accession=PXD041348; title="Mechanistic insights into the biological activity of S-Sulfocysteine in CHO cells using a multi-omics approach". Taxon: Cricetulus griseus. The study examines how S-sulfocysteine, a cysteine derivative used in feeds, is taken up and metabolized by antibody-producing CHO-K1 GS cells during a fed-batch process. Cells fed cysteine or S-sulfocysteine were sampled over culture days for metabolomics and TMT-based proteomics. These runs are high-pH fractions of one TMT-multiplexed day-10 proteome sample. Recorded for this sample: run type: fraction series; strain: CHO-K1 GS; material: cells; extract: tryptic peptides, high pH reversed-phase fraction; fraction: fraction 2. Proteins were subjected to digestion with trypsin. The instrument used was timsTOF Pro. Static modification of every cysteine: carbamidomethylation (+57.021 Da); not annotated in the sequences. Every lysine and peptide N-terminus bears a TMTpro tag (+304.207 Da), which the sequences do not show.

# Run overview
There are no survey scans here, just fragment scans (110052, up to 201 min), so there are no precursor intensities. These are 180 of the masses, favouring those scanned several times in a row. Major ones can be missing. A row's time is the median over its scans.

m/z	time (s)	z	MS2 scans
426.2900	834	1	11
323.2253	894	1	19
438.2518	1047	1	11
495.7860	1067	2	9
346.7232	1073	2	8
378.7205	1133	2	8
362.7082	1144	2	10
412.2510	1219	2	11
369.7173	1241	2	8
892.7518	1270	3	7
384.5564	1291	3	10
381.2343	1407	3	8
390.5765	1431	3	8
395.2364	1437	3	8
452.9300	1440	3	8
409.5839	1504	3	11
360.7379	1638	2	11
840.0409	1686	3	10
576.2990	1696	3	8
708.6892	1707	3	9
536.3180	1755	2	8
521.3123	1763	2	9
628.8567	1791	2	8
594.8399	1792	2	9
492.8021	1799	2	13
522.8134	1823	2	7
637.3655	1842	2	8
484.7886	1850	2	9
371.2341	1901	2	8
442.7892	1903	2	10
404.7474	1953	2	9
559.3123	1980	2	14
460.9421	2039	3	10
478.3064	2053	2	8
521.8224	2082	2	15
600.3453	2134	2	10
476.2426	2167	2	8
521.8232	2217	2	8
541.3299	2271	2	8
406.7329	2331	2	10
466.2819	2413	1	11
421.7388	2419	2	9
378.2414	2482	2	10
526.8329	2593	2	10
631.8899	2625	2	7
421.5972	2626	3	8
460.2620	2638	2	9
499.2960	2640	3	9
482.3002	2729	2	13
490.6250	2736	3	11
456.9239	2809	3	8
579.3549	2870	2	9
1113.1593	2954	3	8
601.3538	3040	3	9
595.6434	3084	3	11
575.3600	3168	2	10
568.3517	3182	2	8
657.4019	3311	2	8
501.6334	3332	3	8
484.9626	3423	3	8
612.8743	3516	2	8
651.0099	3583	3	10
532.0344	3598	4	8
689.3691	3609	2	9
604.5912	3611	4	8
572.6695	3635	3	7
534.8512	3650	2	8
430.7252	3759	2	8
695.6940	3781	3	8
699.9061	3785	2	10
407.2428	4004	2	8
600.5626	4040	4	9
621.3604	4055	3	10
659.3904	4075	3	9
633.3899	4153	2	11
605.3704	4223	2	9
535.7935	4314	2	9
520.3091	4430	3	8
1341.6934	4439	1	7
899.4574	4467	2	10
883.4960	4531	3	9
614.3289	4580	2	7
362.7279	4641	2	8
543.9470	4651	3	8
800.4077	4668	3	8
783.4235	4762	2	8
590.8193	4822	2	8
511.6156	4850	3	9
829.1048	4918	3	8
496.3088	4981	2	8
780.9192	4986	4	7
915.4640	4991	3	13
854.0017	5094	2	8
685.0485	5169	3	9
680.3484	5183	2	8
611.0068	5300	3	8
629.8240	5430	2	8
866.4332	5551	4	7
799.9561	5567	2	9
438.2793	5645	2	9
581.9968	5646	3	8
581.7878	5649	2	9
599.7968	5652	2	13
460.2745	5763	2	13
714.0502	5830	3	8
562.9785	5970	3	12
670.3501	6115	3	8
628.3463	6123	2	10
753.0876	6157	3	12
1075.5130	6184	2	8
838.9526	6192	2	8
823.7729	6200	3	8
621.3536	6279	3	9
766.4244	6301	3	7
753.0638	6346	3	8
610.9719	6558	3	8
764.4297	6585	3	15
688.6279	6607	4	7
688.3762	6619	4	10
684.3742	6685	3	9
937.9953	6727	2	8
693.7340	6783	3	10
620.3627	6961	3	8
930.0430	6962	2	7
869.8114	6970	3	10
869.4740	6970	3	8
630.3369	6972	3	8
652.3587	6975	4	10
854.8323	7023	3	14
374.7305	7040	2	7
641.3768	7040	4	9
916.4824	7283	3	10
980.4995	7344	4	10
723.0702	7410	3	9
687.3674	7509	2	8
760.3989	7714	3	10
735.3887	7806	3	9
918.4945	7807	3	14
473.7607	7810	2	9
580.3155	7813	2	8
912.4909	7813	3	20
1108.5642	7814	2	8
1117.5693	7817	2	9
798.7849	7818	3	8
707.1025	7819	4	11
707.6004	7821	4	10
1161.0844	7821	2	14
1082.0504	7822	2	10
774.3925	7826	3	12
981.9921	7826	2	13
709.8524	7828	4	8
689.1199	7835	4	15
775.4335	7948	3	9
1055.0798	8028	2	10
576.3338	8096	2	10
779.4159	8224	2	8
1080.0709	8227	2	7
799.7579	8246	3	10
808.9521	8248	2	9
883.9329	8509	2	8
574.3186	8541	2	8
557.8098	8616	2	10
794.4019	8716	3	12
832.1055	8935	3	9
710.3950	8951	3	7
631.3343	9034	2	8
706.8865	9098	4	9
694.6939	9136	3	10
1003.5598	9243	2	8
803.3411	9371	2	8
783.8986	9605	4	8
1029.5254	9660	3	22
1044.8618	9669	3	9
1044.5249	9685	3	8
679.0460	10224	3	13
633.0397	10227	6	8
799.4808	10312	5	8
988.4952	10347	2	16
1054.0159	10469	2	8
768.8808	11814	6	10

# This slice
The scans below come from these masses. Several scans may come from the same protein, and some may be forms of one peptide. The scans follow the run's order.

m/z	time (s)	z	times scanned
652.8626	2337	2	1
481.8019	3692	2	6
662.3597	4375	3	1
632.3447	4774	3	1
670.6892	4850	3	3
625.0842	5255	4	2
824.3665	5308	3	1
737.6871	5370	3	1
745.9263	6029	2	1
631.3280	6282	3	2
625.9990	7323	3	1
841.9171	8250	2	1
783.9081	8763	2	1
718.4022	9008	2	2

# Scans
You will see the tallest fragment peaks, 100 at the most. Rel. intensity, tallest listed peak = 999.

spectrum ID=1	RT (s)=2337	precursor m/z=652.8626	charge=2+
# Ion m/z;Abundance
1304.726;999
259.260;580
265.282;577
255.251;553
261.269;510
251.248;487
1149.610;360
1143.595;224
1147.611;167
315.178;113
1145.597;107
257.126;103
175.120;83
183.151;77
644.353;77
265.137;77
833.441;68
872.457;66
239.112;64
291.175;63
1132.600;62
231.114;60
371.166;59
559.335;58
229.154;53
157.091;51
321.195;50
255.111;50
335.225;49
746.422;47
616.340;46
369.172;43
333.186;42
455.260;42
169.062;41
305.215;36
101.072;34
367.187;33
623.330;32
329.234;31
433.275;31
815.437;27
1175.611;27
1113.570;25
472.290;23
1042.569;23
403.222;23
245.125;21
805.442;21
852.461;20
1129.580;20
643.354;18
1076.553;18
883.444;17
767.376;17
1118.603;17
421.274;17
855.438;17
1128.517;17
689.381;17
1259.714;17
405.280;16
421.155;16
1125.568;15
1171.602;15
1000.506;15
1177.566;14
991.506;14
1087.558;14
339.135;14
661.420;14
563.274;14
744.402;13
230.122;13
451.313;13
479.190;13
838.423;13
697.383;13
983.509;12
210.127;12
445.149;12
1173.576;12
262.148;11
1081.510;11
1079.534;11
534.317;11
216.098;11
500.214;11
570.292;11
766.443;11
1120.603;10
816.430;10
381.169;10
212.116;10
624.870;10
Likeliest peptide: QQQGSPLSR (strong)
Source protein: ARF GTPase-activating protein GIT2 isoform X11 (Git2, A0A9J7FYN1)
What each peak is:
ion	m/z
y1	175.120
y2	262.148
y4	472.290
y6	616.340
y7	744.402
y8	872.457
b1	433.275
b3	689.381
b4	746.422
b5	833.441
y2-NH3	245.125
y4-NH3	455.260
y8-NH3	855.438
b5-H2O	815.437
b5-NH3	816.430
b8-NH3	1113.570
a1	405.280
parent-NH3^2	644.353
parent	1304.726
imm. Q	101.072
whole tag	305.215

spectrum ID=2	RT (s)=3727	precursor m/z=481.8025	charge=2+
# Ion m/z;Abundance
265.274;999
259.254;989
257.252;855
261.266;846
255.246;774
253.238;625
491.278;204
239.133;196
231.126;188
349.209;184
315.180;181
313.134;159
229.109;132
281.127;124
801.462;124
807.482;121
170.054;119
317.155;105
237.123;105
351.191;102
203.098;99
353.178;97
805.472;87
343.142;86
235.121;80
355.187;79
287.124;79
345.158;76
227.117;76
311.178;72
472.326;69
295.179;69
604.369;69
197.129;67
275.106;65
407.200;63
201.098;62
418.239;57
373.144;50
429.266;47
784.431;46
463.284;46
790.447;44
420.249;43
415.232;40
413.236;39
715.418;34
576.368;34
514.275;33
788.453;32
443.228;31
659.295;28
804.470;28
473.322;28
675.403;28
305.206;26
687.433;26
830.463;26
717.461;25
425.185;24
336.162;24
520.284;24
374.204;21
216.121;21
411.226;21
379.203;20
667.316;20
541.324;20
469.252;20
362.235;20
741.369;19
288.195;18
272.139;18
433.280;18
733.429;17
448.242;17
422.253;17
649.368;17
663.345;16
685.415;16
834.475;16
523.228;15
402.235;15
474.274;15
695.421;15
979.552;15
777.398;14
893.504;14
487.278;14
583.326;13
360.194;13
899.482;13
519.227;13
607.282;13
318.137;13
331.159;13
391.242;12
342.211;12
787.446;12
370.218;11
Likeliest peptide: unidentified

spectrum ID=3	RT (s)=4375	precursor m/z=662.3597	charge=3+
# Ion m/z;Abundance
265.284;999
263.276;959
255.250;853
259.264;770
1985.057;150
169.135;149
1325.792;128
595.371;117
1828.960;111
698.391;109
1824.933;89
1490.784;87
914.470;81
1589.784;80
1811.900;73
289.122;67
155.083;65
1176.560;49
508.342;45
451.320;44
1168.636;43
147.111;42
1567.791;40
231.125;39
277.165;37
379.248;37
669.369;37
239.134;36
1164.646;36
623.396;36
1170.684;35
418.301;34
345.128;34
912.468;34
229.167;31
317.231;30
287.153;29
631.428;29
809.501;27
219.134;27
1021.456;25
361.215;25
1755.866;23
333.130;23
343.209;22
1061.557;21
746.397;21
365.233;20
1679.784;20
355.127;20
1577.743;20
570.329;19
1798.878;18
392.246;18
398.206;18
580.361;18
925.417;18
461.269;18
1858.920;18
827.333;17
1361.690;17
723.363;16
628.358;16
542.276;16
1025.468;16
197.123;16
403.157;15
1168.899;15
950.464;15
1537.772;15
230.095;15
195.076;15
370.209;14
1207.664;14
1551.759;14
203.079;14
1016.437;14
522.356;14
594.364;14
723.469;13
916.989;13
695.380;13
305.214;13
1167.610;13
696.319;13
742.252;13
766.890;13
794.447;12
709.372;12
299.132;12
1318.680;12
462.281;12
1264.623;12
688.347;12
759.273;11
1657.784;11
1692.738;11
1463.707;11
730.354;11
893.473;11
Likeliest peptide: LPCRDDDSVTAK (strong)
Source protein: ARF GTPase-activating protein GIT2 isoform X11 (Git2, A0A9J7FYN1)
What each peak is:
ion	m/z
y1	451.320
y2	522.356
y3	623.396
y5	809.501
y11	1567.791
b1	418.301
b7	1176.560
b10	1463.707
b10-H2O^2	723.363
parent	1985.057
whole tag	305.214

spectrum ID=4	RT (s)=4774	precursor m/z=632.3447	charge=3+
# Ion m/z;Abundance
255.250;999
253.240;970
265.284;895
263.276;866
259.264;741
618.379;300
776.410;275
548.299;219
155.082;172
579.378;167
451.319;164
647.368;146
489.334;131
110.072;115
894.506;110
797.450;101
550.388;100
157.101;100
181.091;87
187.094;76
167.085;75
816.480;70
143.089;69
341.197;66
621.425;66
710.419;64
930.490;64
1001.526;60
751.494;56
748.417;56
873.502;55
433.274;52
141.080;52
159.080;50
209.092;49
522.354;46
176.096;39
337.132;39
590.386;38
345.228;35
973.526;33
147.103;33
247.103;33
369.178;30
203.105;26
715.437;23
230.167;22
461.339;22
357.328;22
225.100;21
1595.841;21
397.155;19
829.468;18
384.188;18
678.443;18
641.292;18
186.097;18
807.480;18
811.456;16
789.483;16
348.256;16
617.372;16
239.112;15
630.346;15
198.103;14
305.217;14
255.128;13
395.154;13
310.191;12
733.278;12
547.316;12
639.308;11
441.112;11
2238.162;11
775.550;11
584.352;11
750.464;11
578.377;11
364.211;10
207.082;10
Likeliest peptide: QDVEPGAPSMGAK (very strong)
Source protein: Bifunctional glutamate/proline--tRNA ligase (EPRS1, Q7SIA2)
What each peak is:
ion	m/z
y1	451.319
y2	522.354
y3	579.378
y4	710.419
y5	797.450
y6	894.506
b1	433.274
b2	548.299
b3	647.368
b4	776.410
b6	930.490
b7	1001.526
b3-NH3	630.346
a4	748.417
a7	973.526
whole tag	305.217

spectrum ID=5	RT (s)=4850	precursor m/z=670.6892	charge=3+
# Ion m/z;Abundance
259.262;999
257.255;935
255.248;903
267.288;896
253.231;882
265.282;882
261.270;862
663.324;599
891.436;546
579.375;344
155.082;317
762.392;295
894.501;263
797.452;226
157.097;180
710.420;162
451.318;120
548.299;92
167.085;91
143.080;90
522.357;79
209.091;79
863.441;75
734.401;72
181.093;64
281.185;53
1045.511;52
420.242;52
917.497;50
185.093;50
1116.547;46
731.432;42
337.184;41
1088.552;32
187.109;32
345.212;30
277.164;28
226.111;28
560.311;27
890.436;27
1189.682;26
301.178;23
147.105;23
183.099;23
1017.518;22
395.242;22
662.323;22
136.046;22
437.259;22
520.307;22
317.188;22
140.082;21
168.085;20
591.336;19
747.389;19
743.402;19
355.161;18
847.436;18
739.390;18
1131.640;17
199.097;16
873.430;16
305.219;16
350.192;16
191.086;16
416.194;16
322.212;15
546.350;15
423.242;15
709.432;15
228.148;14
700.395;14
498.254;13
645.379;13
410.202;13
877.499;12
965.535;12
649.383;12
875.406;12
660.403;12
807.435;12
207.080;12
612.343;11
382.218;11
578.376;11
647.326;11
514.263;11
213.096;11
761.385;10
Against scan 4, the neutral mass is about 115.03 Da heavier. Recurring here: scan 4's y1, y2, y3, y4, y5 and y6. Moved by the same mass: that scan's b1 to 548.299 (b2 here), b2 to 663.324 (b3 here), b3 to 762.392 (b4 here), b4 to 891.436 (b5 here), b6 to 1045.511 (b7 here).
Likeliest peptide: DQDVEPGAPSMGAK (very strong)
Source protein: Bifunctional glutamate/proline--tRNA ligase (EPRS1, Q7SIA2)
What each peak is:
ion	m/z
y1	451.318
y2	522.357
y3	579.375
y4	710.420
y5	797.452
y6	894.501
y7	965.535
y9^2	560.311
b1	420.242
b2	548.299
b3	663.324
b4	762.392
b5	891.436
b7	1045.511
b8	1116.547
b5-H2O	873.430
a2	520.307
a4	734.401
a5	863.441
a7	1017.518
a8	1088.552
int(EPGA)	355.161
int(PGAPS)	410.202

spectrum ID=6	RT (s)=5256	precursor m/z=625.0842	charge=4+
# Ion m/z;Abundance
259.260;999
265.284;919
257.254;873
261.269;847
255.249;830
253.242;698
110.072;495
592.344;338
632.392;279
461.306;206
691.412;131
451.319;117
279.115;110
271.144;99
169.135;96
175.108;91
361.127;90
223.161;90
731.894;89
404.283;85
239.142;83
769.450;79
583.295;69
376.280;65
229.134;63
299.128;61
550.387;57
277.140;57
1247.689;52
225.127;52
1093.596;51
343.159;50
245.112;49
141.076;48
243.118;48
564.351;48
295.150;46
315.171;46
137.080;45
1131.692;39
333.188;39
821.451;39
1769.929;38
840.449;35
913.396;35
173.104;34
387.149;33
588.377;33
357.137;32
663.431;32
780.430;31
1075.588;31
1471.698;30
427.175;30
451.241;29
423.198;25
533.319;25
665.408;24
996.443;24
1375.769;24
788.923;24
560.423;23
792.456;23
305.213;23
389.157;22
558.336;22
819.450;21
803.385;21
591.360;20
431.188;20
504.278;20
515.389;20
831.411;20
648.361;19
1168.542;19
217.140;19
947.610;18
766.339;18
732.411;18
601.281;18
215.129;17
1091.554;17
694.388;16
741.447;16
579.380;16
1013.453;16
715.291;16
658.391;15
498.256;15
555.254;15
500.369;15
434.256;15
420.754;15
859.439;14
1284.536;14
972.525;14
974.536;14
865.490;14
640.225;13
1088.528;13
Likeliest peptide: VGMVETNSQDRPVDDVK (strong)
Source protein: Peptidyl-prolyl cis-trans isomerase (Ppil1, G3HKD0)
What each peak is:
ion	m/z
y1	451.319
y2	550.387
y3	665.408
y4	780.430
y8	1247.689
y10^2	731.894
y11^2	788.923
b1	404.283
b2	461.306
b3	592.344
b4	691.412
b13^2	859.439
a3	564.351
whole tag	305.213

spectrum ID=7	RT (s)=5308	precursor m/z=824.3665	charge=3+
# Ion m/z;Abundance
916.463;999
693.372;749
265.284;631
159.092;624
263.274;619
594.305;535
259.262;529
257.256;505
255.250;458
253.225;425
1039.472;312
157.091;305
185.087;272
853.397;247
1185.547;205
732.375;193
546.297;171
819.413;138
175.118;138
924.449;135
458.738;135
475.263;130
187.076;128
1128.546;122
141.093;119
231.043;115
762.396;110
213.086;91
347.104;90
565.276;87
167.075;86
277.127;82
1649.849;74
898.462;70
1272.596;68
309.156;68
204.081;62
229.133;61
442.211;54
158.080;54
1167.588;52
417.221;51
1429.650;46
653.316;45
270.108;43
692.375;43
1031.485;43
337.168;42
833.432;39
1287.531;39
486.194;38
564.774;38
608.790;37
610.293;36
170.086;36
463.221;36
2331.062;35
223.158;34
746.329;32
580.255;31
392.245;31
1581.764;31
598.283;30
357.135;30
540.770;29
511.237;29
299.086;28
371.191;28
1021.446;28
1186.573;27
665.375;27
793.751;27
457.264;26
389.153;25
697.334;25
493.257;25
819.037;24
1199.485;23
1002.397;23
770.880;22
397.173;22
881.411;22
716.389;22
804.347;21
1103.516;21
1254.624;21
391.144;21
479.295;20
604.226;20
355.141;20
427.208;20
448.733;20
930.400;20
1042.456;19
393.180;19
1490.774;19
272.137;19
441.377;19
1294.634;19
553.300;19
Likeliest peptide: SSDVCADCSGPDPSWASVNR (very strong)
Source protein: ARF GTPase-activating protein GIT2 isoform X11 (Git2, A0A9J7FYN1)
What each peak is:
ion	m/z
y1	175.118
y4	475.263
y5	546.297
y6	732.375
y7	819.413
y8	916.463
y8^2	458.738
y9	1031.485
y10	1128.546
y10^2	564.774
y11	1185.547
y12	1272.596
b1	392.245
b3	594.305
b4	693.372
b5	853.397
b6	924.449
b7	1039.472
b8	1199.485
y2-NH3	272.137
y4-H2O^2	229.133
y8-H2O	898.462
y17-H2O^2	930.400
b7-H2O	1021.446
a4	665.375
int(PD)	213.086
int(GPD)	270.108
int(CAD)	347.104
int(PDPS)	397.173
int(PSWA)	442.211
int(DPSW)	486.194
imm. W	159.092

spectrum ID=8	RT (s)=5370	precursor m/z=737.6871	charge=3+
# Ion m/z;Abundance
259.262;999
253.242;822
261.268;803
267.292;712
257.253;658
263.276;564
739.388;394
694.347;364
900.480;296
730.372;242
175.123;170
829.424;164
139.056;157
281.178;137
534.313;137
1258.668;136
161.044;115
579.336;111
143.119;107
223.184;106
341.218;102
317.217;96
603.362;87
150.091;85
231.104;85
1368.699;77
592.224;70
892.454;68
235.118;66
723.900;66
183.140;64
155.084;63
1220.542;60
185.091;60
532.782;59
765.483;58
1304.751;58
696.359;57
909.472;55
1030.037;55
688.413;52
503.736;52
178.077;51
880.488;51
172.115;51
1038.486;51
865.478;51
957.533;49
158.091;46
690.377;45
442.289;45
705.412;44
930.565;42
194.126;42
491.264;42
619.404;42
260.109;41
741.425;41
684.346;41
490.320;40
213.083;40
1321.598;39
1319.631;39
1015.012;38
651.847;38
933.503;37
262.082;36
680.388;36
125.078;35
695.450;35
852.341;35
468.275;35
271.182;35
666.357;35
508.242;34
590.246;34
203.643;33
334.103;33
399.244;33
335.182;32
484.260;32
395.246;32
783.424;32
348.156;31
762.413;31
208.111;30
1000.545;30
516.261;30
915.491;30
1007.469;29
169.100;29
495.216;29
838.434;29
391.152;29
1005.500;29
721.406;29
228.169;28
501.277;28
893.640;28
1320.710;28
Likeliest peptide: TQCPTCCVAVTEPDLR (strong)
Source protein: RING-type E3 ubiquitin transferase (LOC100759084, A0A8C2LT36)
What each peak is:
ion	m/z
y6	730.372
y8	900.480
y11	1319.631
b2	534.313
b3	694.347
b5	892.454
y1-NH3	158.091
y9-H2O^2	491.264
a3	666.357

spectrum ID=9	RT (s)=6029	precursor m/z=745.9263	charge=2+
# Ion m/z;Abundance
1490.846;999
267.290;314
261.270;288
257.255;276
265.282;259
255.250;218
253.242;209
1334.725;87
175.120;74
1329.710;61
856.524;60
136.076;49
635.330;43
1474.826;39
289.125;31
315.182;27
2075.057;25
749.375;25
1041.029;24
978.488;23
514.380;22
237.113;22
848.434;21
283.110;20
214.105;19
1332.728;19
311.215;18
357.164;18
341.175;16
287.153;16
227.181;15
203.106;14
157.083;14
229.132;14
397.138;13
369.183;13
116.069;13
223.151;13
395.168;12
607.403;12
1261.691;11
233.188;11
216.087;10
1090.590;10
Likeliest peptide: SQDNVELILR (strong)
Source protein: ARF GTPase-activating protein GIT2 isoform X11 (Git2, A0A9J7FYN1)
What each peak is:
ion	m/z
y1	175.120
y4	514.380
y7	856.524
b3	635.330
b4	749.375
b5	848.434
b7	1090.590
parent	1490.846

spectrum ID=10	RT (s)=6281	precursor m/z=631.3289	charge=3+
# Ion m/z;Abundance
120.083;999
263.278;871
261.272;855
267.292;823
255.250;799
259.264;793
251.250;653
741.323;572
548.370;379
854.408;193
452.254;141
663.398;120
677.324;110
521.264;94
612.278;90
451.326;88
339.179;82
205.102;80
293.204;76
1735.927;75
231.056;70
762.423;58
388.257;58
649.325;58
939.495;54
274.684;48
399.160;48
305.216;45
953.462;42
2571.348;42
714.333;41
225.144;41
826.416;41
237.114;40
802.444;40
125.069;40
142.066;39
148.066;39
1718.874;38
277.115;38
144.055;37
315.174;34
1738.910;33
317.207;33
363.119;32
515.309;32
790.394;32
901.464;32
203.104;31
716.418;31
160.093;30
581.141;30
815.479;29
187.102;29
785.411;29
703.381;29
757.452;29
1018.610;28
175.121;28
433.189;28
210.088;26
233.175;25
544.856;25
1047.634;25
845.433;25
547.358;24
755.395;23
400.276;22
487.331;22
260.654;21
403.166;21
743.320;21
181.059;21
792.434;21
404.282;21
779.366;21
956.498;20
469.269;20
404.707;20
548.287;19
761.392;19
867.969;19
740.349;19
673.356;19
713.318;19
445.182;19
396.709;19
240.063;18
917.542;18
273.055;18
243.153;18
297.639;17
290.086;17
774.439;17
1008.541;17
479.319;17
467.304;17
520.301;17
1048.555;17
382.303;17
Likeliest peptide: M[+15.9949]CEIVFEDPK (very strong)
Source protein: Bifunctional glutamate/proline--tRNA ligase (EPRS1, Q7SIA2)
What each peak is:
ion	m/z
y1	451.326
y2	548.370
y3	663.398
y4	792.434
y5	939.495
b1	452.254
b2	612.278
b3	741.323
b4	854.408
b5	953.462
y4-H2O	774.439
b3-CH4SO	677.324
a3	713.318
int(CEI)	403.166
imm. F	120.083
whole tag	305.216

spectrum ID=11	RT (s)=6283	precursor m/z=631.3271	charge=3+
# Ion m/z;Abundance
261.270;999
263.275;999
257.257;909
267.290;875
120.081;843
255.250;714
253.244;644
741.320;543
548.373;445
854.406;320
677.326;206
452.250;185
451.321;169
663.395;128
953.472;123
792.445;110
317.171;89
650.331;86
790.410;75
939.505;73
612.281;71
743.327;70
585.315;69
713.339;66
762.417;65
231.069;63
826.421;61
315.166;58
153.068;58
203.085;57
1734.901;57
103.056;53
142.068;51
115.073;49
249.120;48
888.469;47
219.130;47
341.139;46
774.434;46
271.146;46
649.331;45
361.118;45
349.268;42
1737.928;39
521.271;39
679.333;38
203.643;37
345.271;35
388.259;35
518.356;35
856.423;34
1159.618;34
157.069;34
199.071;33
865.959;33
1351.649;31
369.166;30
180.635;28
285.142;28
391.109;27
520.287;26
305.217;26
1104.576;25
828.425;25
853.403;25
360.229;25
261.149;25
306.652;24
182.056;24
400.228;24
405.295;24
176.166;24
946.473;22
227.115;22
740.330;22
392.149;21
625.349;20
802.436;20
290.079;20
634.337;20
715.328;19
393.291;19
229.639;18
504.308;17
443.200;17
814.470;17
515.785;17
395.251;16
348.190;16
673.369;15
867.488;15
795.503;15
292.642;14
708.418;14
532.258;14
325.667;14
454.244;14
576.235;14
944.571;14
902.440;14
The same precursor as scan 10 and at about the same time. Recurring here: scan 10's b3, b4, b5, y1, y2, y3, y4 and y5.
Likeliest peptide: M[+15.9949]CEIVFEDPK (very strong)
Source protein: Bifunctional glutamate/proline--tRNA ligase (EPRS1, Q7SIA2)
What each peak is:
ion	m/z
y1	451.321
y2	548.373
y3	663.395
y4	792.445
y5	939.505
b1	452.250
b2	612.281
b3	741.320
b4	854.406
b5	953.472
y4-H2O	774.434
b3-CH4SO	677.326
b4-CH4SO	790.410
a3	713.339
int(IVF)	360.229
imm. F	120.081
whole tag	305.217

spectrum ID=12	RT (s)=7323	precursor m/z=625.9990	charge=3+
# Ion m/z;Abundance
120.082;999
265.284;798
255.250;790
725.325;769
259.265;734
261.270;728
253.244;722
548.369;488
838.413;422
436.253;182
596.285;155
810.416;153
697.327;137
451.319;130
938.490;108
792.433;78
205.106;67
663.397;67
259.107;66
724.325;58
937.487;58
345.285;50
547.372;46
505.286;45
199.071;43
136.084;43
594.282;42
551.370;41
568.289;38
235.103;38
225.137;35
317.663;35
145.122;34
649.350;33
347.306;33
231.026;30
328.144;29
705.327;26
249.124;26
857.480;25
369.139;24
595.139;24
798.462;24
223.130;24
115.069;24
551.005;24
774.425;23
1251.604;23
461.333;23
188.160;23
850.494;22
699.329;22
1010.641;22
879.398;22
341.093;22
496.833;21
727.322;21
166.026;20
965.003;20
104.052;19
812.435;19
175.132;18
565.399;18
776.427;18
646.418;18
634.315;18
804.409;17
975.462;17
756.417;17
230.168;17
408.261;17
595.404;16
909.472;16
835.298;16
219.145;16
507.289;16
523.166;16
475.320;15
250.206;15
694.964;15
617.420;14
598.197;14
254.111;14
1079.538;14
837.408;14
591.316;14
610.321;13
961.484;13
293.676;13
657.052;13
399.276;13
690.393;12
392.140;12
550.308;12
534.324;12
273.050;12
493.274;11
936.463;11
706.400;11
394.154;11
Compared with scan 11, this peptide measures about 15.98 Da lighter. The peaks in common include scan 11's y1, y2, y3 and y4. Shifted by that mass: that scan's b2 to 596.285, b3 to 725.325, b4 to 838.413, b5 to 937.487.
Likeliest peptide: MCEIVFEDPK (very strong)
Source protein: Bifunctional glutamate/proline--tRNA ligase (EPRS1, Q7SIA2)
What each peak is:
ion	m/z
y1	451.319
y2	548.369
y3	663.397
y4	792.433
b1	436.253
b2	596.285
b3	725.325
b4	838.413
b5	937.487
y4-H2O	774.425
a1	408.261
a2	568.289
a3	697.327
a4	810.416
parent^2	938.490
imm. M	104.052
imm. F	120.082

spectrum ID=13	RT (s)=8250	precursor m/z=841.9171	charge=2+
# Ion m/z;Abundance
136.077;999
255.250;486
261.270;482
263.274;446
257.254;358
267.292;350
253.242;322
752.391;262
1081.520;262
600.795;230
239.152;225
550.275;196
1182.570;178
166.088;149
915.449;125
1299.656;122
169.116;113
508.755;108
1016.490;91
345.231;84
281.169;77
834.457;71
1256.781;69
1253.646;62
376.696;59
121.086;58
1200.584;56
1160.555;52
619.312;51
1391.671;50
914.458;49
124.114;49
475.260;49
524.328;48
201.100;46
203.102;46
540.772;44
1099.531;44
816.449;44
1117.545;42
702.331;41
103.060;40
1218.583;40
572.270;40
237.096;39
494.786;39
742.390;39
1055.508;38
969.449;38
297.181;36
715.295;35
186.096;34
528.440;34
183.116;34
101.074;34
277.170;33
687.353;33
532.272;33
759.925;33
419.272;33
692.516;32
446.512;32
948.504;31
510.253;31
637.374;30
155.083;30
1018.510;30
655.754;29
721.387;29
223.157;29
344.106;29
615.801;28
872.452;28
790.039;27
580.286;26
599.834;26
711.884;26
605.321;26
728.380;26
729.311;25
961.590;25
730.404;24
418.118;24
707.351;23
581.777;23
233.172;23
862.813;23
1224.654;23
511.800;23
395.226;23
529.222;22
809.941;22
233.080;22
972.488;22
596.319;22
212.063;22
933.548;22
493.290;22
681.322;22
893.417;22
Likeliest peptide: FAGGDYTTTVEAF (moderate)
Source protein: Bifunctional glutamate/proline--tRNA ligase (EPRS1, Q7SIA2), if the peptide is right
What each peak is:
ion	m/z
y1	166.088
b4	637.374
b5	752.391
b6	915.449
b7	1016.490
b8	1117.545
b9	1218.583
b8-H2O	1099.531
b9-H2O	1200.584
b10-H2O	1299.656
imm. Y	136.077

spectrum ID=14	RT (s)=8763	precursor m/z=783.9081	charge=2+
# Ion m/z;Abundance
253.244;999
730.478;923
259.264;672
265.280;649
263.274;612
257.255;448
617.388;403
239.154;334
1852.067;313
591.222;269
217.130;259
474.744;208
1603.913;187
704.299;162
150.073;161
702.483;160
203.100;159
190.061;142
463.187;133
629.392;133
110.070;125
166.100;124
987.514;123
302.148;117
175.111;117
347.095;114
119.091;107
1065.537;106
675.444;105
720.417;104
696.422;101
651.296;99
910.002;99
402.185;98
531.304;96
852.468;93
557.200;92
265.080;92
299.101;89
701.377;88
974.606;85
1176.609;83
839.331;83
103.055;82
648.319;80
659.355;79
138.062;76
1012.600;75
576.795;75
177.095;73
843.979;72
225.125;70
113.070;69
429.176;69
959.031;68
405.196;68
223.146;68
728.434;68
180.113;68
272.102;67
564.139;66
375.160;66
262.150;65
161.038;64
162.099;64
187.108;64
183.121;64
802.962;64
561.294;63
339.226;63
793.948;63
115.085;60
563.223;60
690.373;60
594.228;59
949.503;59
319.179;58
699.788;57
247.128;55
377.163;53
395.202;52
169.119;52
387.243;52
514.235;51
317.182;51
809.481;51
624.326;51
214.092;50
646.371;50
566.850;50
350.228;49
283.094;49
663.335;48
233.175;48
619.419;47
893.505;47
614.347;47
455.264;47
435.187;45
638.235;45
Likeliest peptide: not identified

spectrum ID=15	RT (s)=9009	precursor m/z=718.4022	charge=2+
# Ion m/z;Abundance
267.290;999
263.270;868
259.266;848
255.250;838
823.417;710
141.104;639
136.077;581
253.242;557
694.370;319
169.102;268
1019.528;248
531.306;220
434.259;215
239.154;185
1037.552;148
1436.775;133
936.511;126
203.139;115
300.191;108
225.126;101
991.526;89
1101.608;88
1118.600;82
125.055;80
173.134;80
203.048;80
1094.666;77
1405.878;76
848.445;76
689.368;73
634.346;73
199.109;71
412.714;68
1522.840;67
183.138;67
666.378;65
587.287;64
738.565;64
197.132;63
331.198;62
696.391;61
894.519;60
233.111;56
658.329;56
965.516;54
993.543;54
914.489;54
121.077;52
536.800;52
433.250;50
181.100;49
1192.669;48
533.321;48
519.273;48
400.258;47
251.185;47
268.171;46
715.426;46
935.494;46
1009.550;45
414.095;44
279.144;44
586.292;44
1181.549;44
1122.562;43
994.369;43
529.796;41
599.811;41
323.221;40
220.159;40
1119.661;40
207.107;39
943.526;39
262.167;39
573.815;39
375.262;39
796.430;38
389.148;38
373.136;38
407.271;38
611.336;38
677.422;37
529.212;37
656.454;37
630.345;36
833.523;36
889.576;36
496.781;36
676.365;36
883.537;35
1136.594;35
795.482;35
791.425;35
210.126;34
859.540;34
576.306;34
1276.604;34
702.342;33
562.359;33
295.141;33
Likeliest peptide: no peptide assigned

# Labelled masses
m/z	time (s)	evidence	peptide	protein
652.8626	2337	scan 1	QQQGSPLSR	Git2
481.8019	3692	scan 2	not assigned	-
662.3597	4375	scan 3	LPCRDDDSVTAK	Git2
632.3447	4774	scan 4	QDVEPGAPSMGAK	EPRS1
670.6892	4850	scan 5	DQDVEPGAPSMGAK	EPRS1
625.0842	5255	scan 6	VGMVETNSQDRPVDDVK	Ppil1
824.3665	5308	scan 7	SSDVCADCSGPDPSWASVNR	Git2
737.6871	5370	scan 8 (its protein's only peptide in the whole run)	TQCPTCCVAVTEPDLR	RING-type E3 ubiquitin transferase (A0A8C2LT36) (rests on one peptide)
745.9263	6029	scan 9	SQDNVELILR	Git2
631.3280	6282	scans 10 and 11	M[+15.9949]CEIVFEDPK	EPRS1
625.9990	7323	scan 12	MCEIVFEDPK	EPRS1
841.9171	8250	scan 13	FAGGDYTTTVEAF (uncertain)	EPRS1, if the peptide is right
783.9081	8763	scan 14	not assigned	-
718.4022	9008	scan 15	not assigned	-

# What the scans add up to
- Scans 1, 3, 7 and 9: 4 peptides of ARF GTPase-activating protein GIT2 isoform X11 (Git2, A0A9J7FYN1). These scans cover residues 7-26, 120-131 and 357-375 of its 760 residues.
- Scans 4, 5, 10, 11 and 12: 3 peptides of Bifunctional glutamate/proline--tRNA ligase (EPRS1, Q7SIA2). These scans cover residues 1250-1259 and 1463-1476 of its 1511 residues. Scan 13 may belong here too.